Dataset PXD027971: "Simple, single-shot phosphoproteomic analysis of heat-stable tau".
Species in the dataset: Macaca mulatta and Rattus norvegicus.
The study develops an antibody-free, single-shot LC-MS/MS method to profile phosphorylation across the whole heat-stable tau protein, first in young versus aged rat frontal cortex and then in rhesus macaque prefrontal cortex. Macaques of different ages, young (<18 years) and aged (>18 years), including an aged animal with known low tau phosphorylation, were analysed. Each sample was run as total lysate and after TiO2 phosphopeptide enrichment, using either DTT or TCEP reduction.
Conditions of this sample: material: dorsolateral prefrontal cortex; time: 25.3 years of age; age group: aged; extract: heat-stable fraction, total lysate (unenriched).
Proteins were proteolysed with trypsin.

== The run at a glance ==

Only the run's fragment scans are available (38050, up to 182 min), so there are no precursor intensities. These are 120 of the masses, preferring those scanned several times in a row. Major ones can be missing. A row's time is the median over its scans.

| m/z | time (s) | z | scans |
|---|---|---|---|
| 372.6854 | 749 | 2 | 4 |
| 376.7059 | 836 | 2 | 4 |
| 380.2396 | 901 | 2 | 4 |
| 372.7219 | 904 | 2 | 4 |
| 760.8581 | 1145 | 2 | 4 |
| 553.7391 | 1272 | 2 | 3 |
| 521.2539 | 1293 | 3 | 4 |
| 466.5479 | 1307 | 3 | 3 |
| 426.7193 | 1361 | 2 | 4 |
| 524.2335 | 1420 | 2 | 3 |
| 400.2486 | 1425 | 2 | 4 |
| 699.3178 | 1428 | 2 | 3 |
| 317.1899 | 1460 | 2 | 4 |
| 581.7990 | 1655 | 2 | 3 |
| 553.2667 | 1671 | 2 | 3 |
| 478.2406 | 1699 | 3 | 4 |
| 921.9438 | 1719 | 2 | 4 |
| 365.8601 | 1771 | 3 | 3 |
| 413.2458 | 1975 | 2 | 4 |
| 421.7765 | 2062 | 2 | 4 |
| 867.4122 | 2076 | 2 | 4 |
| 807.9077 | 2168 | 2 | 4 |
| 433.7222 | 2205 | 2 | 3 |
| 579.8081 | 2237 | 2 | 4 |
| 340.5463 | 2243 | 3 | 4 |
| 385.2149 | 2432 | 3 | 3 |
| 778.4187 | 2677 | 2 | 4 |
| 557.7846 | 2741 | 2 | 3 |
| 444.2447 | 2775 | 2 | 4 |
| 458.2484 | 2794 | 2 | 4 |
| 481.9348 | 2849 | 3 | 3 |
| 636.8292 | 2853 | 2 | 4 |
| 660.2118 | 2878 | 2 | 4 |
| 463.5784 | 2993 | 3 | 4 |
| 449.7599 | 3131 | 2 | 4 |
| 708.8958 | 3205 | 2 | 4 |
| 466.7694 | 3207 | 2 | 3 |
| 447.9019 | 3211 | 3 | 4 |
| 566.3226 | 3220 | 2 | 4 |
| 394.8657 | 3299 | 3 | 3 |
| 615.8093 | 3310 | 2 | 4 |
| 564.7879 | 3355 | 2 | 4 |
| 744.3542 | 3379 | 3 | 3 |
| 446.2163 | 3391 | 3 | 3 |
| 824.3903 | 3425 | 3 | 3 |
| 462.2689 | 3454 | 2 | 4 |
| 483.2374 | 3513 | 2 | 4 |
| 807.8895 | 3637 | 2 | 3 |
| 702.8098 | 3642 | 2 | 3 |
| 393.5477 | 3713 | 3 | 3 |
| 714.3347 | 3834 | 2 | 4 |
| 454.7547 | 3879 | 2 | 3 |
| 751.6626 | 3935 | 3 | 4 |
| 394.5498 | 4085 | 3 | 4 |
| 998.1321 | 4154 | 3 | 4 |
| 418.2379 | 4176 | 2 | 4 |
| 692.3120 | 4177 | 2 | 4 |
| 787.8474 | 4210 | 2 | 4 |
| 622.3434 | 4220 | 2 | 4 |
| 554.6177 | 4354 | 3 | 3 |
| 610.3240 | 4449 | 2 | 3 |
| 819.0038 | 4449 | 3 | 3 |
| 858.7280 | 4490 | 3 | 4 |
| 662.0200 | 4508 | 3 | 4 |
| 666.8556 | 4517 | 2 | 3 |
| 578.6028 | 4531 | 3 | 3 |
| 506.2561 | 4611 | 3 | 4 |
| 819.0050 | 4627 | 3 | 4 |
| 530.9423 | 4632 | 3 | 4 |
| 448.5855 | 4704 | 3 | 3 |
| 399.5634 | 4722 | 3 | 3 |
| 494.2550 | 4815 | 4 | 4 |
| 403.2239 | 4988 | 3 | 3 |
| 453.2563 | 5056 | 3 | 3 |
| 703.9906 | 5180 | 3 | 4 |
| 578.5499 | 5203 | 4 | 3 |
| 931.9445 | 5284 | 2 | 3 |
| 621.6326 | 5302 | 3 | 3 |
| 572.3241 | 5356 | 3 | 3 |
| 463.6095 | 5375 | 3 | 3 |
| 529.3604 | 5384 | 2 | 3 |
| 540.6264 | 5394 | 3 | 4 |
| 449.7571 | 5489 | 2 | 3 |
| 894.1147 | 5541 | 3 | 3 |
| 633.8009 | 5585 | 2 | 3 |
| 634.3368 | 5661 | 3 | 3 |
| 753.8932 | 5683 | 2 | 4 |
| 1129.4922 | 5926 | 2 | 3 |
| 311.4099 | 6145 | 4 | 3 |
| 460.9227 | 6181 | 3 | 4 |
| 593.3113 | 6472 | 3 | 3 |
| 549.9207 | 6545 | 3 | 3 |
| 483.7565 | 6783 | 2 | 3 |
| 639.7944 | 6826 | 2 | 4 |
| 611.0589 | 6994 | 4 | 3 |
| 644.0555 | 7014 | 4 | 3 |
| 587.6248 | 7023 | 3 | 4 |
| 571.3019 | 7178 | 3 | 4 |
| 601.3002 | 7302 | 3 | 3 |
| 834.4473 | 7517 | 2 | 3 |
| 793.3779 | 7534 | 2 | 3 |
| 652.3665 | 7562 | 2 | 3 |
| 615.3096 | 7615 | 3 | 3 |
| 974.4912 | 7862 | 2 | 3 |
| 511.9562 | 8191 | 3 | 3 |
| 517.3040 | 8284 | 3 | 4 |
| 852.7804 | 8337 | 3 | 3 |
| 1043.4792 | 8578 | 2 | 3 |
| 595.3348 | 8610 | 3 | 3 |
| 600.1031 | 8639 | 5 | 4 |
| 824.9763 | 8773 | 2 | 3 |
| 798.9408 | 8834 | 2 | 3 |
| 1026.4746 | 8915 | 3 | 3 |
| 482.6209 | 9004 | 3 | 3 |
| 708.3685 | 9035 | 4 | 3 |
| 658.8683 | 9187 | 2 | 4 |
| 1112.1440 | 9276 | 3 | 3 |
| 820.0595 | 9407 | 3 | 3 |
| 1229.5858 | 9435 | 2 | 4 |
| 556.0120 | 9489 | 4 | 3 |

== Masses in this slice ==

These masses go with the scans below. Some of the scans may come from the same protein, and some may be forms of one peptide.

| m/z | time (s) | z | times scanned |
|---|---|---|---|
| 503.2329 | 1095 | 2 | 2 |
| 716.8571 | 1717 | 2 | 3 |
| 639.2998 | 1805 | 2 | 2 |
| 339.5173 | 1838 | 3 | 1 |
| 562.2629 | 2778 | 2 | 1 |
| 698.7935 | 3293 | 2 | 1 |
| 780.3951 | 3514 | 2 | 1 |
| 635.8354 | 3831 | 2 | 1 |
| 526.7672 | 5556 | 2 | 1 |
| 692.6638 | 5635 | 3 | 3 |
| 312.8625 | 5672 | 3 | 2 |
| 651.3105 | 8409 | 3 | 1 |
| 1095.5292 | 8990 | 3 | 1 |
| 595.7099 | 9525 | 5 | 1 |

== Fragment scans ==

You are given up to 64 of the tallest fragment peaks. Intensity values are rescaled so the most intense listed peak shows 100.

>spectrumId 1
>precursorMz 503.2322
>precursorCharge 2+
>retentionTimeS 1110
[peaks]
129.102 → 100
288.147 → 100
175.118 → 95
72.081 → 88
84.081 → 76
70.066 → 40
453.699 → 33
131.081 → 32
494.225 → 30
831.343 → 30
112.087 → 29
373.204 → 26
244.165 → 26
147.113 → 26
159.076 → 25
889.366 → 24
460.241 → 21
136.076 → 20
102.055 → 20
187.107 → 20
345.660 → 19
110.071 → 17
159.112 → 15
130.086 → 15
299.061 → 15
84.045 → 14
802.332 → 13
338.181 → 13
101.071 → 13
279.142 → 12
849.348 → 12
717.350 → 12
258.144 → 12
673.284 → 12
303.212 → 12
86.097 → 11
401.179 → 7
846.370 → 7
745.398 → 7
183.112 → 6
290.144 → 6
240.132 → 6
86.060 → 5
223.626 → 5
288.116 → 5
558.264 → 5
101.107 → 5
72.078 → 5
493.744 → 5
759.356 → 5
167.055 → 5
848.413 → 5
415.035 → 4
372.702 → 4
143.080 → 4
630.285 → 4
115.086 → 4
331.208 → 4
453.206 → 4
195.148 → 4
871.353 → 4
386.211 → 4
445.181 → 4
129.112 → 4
What each peak is: none made
Putative peptide: no confident match

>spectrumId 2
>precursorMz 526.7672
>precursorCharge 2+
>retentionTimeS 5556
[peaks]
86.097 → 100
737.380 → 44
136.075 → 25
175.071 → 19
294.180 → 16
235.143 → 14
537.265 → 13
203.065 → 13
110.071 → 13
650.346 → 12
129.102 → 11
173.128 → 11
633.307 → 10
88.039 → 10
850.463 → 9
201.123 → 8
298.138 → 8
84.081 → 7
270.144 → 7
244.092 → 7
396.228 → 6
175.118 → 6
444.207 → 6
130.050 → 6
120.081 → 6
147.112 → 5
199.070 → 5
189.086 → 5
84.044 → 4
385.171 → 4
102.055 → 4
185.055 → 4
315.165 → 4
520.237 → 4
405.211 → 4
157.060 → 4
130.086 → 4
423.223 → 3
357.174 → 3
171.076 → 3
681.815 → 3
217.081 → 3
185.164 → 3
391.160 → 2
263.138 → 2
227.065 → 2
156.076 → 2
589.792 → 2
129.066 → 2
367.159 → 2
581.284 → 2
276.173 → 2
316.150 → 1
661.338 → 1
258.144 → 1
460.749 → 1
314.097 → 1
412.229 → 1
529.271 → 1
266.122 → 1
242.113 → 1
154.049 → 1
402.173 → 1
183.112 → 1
What each peak is: 84.044: immonium E-H2O, 84.081: immonium K-NH3, 86.097: immonium L/I, 88.039: a1, 102.055: immonium E, 120.081: immonium F, 129.102: y1-H2O, 130.086: y1-NH3, 147.112: y1, 173.128: int SL-CO, 175.071: a2, 183.112: int SL-H2O, 185.055: b2-H2O, 201.123: int SL, 203.065: b2, 244.092: int NE, 294.180: y2, 298.138: b3-H2O, 315.165: int SIN, 316.150: b3, 357.174: int INE, 385.171: b4-H2O, 391.160: int NEF, 405.211: y3-H2O, 423.223: y3, 444.207: int SINE, 520.237: y4-NH3, 537.265: y4, 650.346: y5, 737.380: y6, 850.463: y7
Putative peptide: DSLSINEFK (confidence 99%)

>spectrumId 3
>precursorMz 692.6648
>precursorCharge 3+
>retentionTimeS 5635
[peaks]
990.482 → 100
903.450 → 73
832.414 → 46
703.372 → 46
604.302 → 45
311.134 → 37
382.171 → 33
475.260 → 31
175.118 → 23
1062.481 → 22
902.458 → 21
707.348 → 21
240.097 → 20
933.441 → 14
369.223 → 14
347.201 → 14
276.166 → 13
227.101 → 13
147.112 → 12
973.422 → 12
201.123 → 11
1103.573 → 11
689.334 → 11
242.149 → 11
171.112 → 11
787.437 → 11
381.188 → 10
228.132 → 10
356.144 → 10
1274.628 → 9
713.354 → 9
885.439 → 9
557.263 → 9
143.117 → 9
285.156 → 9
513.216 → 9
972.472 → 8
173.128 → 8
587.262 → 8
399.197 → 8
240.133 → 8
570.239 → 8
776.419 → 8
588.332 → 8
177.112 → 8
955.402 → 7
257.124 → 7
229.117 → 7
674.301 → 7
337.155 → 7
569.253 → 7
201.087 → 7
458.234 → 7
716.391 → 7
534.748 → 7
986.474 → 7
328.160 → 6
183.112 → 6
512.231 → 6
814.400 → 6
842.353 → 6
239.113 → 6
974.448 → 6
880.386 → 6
What each peak is: 173.128: int LS-CO, 175.118: y1, 183.112: int LS-H2O, 201.087: int AE, 201.123: int LS, 228.132: int NL, 229.117: int EV, 239.113: b2-H2O, 240.097: b2-NH3, 257.124: b2, 276.166: y2, 285.156: int GNL, 311.134: b3-NH3, 328.160: b3, 347.201: y3, 381.188: b4-H2O, 382.171: b4-NH3, 399.197: b4, 458.234: y4-NH3, 475.260: y4, 512.231: b5-H2O, 513.216: b5-NH3, 569.253: b6-H2O, 570.239: b6-NH3, 587.262: b6, 604.302: y5, 703.372: y6, 814.400: y7-H2O, 832.414: y7, 842.353: b9-NH3, 885.439: y8-H2O, 903.450: y8, 955.402: b10-H2O, 972.472: y9-H2O, 973.422: b10, 990.482: y9, 1103.573: y10, 1274.628: y12
Putative peptide: QQAAMGSQGNLSAEVEQATR (confidence 99%)

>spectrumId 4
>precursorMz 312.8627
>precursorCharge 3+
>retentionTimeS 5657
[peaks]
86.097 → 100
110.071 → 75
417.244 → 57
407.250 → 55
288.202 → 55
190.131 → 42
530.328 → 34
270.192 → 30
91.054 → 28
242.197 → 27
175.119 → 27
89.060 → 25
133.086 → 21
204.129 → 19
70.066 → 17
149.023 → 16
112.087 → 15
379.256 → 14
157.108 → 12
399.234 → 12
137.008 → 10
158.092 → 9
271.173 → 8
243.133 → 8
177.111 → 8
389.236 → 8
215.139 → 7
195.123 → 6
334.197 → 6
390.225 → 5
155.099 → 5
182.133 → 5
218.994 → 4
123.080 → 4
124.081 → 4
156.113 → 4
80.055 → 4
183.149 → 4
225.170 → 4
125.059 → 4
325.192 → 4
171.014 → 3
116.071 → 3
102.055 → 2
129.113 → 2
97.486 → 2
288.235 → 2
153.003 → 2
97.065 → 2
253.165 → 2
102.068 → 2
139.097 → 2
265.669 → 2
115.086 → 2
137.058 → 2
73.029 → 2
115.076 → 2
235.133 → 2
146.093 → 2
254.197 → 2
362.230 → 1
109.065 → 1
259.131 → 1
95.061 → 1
What each peak is: 86.097: immonium L/I, 102.055: immonium E, 110.071: immonium H, 112.087: immonium R-NH3, 129.113: a1, 157.108: y1-H2O, 158.092: y1-NH3, 175.119: y1, 195.123: b3-H2O^2+, 204.129: b3^2+, 215.139: int LE-CO, 242.197: a2, 243.133: int LE, 253.165: b2-NH3, 265.669: y4^2+, 270.192: b2, 271.173: y2-NH3, 288.202: y2, 325.192: b5^2+, 334.197: y5^2+, 379.256: a3, 389.236: b3-H2O, 390.225: b3-NH3, 399.234: y3-H2O, 407.250: b3, 417.244: y3, 530.328: y4
Putative peptide: RIHLELR (confidence 99%)

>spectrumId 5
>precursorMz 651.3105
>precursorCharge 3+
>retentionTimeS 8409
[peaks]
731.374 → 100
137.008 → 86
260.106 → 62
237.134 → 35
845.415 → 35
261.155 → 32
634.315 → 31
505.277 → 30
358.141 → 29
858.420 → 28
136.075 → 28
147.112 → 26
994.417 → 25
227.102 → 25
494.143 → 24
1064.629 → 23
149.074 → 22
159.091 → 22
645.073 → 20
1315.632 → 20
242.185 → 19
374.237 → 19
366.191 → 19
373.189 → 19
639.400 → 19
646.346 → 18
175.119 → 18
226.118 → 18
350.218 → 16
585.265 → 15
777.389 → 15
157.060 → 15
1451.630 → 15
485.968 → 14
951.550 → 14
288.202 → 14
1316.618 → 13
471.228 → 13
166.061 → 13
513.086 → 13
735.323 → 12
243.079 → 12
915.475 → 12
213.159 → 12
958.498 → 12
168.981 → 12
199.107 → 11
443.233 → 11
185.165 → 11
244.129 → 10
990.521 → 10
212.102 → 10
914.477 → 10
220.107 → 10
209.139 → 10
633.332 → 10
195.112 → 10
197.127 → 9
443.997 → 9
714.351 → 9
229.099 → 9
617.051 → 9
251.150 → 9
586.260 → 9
What each peak is: none made
Putative peptide: none found

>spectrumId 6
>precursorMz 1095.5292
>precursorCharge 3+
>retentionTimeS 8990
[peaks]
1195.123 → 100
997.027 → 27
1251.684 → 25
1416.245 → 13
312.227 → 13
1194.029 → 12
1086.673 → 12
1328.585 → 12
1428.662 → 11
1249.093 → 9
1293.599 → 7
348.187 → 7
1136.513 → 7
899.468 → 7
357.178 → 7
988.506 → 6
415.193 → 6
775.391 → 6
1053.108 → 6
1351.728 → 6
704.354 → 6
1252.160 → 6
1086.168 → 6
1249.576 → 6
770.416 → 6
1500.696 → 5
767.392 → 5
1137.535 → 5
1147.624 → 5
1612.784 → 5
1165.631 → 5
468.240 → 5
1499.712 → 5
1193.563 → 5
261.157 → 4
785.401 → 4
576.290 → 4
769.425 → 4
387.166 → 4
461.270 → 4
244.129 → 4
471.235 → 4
What each peak is: 244.129: y2-NH3, 261.157: y2, 312.227: b3, 348.187: y3, 357.178: int QDL, 387.166: int WEA, 415.193: int VWE, 461.270: y4, 576.290: y5, 704.354: y6, 769.425: b7, 775.391: y7, 988.506: y9, 1136.513: y22^2+, 1194.029: y23^2+, 1428.662: y13, 1499.712: y14, 1612.784: y15
Putative peptide: LVVWEAAQN(deam)GADEGTELASDTHNVAQDLSNK picked at isotope +1 (confidence 55%); or LVVWEAAQNGADEGTELASDTHNVAQDLSNK picked at isotope +2 (confidence 35%)

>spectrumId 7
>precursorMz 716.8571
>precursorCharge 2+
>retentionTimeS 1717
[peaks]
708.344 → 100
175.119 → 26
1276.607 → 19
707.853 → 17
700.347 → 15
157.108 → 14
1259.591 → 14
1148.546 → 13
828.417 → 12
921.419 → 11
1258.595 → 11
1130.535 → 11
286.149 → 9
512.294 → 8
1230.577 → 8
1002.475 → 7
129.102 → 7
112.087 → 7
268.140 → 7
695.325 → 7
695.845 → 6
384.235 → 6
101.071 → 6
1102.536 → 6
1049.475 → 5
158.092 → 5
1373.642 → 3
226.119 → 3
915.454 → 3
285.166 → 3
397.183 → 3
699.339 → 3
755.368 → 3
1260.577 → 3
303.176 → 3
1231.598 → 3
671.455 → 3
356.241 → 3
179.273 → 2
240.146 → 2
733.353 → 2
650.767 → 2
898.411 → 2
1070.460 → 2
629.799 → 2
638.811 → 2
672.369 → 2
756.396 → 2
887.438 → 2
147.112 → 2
What each peak is: 101.071: immonium Q, 112.087: immonium R-NH3, 157.108: y1-H2O, 158.092: y1-NH3, 175.119: y1, 268.140: b2-NH3, 285.166: b2, 286.149: y2-NH3, 303.176: y2, 356.241: a3, 384.235: b3, 512.294: b4, 629.799: b11^2+, 638.811: y11^2+, 700.347: b6, 707.853: prec-H2O^2+, 708.344: prec-NH3^2+, 733.353: y6, 828.417: b7, 898.411: b8-NH3, 915.454: b8, 921.419: y8, 1002.475: b9, 1049.475: y9, 1102.536: a10, 1130.535: b10, 1148.546: y10, 1258.595: b11, 1259.591: y11-NH3, 1276.607: y11
Putative peptide: RQVQGMQSSQQR (confidence 99%)

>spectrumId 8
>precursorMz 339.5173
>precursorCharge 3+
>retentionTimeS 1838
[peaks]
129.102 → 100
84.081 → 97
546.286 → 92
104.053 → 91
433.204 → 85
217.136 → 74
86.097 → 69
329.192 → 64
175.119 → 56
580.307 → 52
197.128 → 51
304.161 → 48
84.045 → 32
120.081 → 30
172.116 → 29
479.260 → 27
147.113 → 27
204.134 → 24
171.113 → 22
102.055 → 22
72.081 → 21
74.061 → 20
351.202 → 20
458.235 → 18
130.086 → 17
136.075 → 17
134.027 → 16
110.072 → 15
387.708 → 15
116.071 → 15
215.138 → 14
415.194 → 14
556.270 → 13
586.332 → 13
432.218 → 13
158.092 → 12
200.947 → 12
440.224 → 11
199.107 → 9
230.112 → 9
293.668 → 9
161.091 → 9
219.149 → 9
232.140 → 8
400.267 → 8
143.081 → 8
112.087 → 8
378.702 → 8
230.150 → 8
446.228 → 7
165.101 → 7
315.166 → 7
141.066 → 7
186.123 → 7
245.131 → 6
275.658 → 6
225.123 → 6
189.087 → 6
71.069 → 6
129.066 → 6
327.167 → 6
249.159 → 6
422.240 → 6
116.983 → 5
What each peak is: 74.061: immonium T, 84.045: immonium E-H2O, 84.081: immonium K-NH3, 86.097: immonium L/I, 102.055: a1, 112.087: immonium R-NH3, 158.092: y1-NH3, 165.101: y3^2+, 175.119: y1, 215.138: a2, 225.123: b2-H2O, 232.140: y2, 293.668: y5^2+, 329.192: y3, 378.702: y7-H2O^2+, 387.708: y7^2+, 440.224: y4-H2O, 458.235: y4, 586.332: y5
Putative peptide: ELSTKEPGR (confidence 99%)

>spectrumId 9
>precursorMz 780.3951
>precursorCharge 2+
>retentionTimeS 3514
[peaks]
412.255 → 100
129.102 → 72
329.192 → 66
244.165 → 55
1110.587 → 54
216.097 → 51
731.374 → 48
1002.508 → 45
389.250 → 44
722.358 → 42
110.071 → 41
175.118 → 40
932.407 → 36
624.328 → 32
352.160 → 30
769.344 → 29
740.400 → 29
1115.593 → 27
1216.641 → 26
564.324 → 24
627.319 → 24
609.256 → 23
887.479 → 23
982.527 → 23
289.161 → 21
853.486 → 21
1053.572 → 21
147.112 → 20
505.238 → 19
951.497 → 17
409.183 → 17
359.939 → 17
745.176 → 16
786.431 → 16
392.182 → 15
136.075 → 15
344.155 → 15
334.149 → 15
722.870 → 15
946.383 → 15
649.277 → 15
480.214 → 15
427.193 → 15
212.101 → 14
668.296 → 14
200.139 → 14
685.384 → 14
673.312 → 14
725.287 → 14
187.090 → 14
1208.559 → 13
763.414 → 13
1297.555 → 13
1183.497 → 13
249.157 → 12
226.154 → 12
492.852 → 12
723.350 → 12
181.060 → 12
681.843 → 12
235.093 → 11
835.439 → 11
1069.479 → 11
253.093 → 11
What each peak is: 129.102: y1-H2O, 147.112: y1, 216.097: b2, 226.154: y2-H2O, 244.165: y2, 344.155: b3, 412.255: y4, 427.193: b4-H2O, 673.312: b6, 685.384: y7, 786.431: y8, 887.479: y9, 1002.508: y10, 1115.593: y11, 1216.641: y12
Putative peptide: SQQTLDTTSSVPAPK (confidence 90%)

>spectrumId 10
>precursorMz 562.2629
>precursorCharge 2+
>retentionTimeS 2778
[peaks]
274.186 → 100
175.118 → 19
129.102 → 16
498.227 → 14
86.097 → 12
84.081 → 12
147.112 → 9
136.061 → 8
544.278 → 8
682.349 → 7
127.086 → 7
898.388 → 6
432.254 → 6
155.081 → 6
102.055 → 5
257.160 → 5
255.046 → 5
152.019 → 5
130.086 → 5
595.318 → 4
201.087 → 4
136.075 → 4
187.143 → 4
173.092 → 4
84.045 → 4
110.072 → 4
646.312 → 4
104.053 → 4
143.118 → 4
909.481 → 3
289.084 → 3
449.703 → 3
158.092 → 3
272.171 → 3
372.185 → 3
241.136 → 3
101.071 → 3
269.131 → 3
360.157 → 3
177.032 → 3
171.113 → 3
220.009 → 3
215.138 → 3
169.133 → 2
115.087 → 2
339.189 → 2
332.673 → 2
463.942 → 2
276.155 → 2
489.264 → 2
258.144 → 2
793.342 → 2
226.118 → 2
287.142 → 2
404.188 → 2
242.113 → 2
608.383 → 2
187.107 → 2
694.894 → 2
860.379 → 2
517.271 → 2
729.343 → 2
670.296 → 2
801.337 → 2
What each peak is: none made
Putative peptide: no confident match

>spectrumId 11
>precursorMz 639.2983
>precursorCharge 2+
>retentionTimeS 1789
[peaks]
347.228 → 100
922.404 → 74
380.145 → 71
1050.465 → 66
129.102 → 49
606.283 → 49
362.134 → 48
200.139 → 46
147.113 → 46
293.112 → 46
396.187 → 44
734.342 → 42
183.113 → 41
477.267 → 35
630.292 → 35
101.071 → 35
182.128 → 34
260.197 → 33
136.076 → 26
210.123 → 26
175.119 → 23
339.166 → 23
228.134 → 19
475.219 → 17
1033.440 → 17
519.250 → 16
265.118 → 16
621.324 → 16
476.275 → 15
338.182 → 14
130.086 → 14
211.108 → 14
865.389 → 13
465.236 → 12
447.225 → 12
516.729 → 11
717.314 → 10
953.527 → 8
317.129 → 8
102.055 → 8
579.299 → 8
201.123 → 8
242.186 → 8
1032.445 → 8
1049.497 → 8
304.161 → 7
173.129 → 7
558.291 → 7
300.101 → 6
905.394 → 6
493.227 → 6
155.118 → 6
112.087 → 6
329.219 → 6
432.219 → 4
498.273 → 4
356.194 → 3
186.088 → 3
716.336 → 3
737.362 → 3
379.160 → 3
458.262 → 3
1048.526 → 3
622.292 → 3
What each peak is: 101.071: a1, 112.087: immonium R-NH3, 175.119: y1, 186.088: int QG, 200.139: a2, 210.123: b2-H2O, 211.108: b2-NH3, 228.134: b2, 304.161: y2, 317.129: int QGM, 338.182: b3-H2O, 339.166: b3-NH3, 356.194: b3, 396.187: b4-NH3, 432.219: y3, 516.729: y9-H2O^2+, 519.250: y4, 606.283: y5, 630.292: prec-H2O^2+, 716.336: y6-H2O, 717.314: y6-NH3, 734.342: y6, 865.389: y7, 922.404: y8, 1032.445: y9-H2O, 1033.440: y9-NH3, 1050.465: y9
Putative peptide: QVQGMQSSQQ(deam)R (confidence 95%)

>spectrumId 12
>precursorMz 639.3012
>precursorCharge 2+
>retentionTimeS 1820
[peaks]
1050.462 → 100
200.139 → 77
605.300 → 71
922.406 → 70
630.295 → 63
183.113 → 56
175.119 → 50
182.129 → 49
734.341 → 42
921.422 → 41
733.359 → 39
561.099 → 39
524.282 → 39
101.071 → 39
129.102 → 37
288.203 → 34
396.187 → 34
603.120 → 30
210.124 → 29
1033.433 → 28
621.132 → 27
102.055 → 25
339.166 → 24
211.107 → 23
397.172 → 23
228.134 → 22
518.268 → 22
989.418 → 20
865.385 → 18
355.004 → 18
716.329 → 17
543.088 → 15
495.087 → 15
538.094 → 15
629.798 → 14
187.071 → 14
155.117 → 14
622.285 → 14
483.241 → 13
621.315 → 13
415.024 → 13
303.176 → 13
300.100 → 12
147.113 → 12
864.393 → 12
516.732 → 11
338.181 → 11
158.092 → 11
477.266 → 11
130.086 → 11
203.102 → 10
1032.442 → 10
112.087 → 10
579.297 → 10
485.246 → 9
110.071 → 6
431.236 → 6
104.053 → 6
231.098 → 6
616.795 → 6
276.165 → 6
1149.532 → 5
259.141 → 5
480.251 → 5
The same precursor as scan 11. A modification may sit on another residue here, which would move the fragments between the two sites. Shared peaks include scan 11's b2, y1, y6, y7, y8 and y9.
What each peak is: 101.071: a1, 104.053: immonium M, 112.087: immonium R-NH3, 158.092: y1-NH3, 175.119: y1, 200.139: a2, 210.124: b2-H2O, 211.107: b2-NH3, 228.134: b2, 303.176: y2, 338.181: b3-H2O, 339.166: b3-NH3, 396.187: b4-NH3, 431.236: y3, 516.732: y9-H2O^2+, 518.268: y4, 605.300: y5, 630.295: prec-H2O^2+, 716.329: y6-H2O, 734.341: y6, 865.385: y7, 922.406: y8, 1033.433: y9-NH3, 1050.462: y9, 1149.532: y10
Putative peptide: QVQGMQ(deam)SSQQR (confidence 75%); or QVQ(deam)GMQSSQQR (confidence 15%)

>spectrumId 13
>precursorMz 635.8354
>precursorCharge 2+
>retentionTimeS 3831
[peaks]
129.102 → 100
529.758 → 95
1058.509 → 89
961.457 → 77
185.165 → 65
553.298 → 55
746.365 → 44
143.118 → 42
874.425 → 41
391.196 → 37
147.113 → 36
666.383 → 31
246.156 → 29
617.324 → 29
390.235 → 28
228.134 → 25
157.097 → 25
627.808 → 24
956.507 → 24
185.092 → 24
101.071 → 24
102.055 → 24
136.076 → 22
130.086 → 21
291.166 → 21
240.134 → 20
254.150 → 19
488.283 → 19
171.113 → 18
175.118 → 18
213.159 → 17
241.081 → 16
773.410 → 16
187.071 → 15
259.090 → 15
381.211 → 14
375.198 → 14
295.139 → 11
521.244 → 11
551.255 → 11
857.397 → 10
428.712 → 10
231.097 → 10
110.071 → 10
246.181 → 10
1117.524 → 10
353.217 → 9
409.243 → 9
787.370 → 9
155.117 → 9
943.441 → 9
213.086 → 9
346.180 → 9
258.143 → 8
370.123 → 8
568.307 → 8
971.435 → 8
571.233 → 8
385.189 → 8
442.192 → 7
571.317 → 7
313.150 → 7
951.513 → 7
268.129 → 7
What each peak is: 101.071: immonium Q, 102.055: immonium E, 175.118: y1, 185.165: a2, 213.159: b2, 246.156: y2, 295.139: int PSQ-H2O, 313.150: int PSQ, 375.198: y3, 428.712: y7-H2O^2+, 442.192: int PSQE, 488.283: y4, 521.244: y9-NH3^2+, 529.758: y9^2+, 571.233: int PSQEE, 617.324: y5, 746.365: y6, 857.397: y7-NH3, 874.425: y7, 943.441: y8-H2O, 961.457: y8, 1058.509: y9
Putative peptide: LVPSQEEIEAR (confidence 99%)

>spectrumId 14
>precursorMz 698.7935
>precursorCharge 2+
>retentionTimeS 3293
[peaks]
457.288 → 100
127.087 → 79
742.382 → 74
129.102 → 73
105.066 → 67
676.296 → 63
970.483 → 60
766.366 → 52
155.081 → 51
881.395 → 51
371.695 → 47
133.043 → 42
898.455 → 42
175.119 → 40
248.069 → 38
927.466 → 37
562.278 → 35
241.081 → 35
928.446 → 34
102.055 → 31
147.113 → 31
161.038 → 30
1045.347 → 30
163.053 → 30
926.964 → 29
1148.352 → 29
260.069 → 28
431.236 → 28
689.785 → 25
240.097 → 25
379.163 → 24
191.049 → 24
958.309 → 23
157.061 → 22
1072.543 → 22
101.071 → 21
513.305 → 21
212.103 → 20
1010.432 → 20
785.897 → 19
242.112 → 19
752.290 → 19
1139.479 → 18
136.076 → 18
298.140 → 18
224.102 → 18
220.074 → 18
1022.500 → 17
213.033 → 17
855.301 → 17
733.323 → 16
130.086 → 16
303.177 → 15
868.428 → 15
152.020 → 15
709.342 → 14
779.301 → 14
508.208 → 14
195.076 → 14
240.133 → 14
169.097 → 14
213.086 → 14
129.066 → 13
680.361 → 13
What each peak is: none made
Putative peptide: not identified

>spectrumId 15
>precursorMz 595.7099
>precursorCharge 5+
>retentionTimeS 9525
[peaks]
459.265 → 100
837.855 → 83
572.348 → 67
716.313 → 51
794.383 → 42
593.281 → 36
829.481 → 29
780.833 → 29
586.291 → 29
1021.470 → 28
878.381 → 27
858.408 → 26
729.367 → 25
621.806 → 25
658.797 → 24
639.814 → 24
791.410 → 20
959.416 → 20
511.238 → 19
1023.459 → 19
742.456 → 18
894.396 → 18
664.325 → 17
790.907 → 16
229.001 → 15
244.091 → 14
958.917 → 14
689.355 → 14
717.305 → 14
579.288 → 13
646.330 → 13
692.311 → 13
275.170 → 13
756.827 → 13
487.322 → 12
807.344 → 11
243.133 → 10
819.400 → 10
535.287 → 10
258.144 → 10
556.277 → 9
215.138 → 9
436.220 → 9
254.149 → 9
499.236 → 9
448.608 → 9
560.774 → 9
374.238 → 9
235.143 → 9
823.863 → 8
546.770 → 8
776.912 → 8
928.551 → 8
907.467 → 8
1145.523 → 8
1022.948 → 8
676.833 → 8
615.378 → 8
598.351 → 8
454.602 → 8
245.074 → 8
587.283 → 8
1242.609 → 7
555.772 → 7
What each peak is: 499.236: b9^2+, 546.770: b10-H2O^2+, 555.772: b10^2+, 556.277: b10^2+ isotope, 621.806: y11^2+, 639.814: b12^2+, 646.330: y6-H2O, 664.325: y6, 689.355: b13^2+, 790.907: y14-NH3^2+, 791.410: y14-NH3^2+ isotope, 1242.609: y11
Putative peptide: HALDAHQHSIPAVLEIPSKEHPYDAAK (confidence 60%)

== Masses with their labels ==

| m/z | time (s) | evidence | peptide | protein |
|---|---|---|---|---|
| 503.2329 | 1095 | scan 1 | not assigned | - |
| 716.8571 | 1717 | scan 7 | RQVQGMQSSQQR | ATP6V1G2 |
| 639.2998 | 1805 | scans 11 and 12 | QVQGMQSSQQ(deam)R | ATP6V1G2 |
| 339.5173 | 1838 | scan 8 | ELSTKEPGR | ATXN2L |
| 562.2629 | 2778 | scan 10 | not assigned | - |
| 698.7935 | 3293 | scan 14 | not assigned | - |
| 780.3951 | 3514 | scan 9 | SQQTLDTTSSVPAPK | UBAP2 |
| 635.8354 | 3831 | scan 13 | LVPSQEEIEAR | ZFYVE19 |
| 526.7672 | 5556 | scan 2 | DSLSINEFK | S100A13 |
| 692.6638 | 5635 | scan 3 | QQAAMGSQGNLSAEVEQATR | ATP6V1G2 |
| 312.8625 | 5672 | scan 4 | RIHLELR | Acidic leucine-rich nuclear phosphoprotein 32 family member (A0A8J8XQX6) |
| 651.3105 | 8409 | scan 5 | not assigned | - |
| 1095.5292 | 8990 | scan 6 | LVVWEAAQN(deam)GADEGTELASDTHNVAQDLSNK picked at isotope +1 (uncertain) | UBAP2 |
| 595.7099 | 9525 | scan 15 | HALDAHQHSIPAVLEIPSKEHPYDAAK (uncertain) | V-type proton ATPase subunit F (G7MMB6), if the peptide is right |

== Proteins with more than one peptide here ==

- Scans 3, 7, 11 and 12: 3 peptides of V-type proton ATPase subunit G 2 (ATP6V1G2, Q5TM18). These scans cover residues 59-90 of its 118 residues.
- Scans 6 and 9: 2 peptides of Ubiquitin-associated protein 2 (UBAP2, H9ZB74). These scans cover residues 212-242 and 651-665 of its 1126 residues.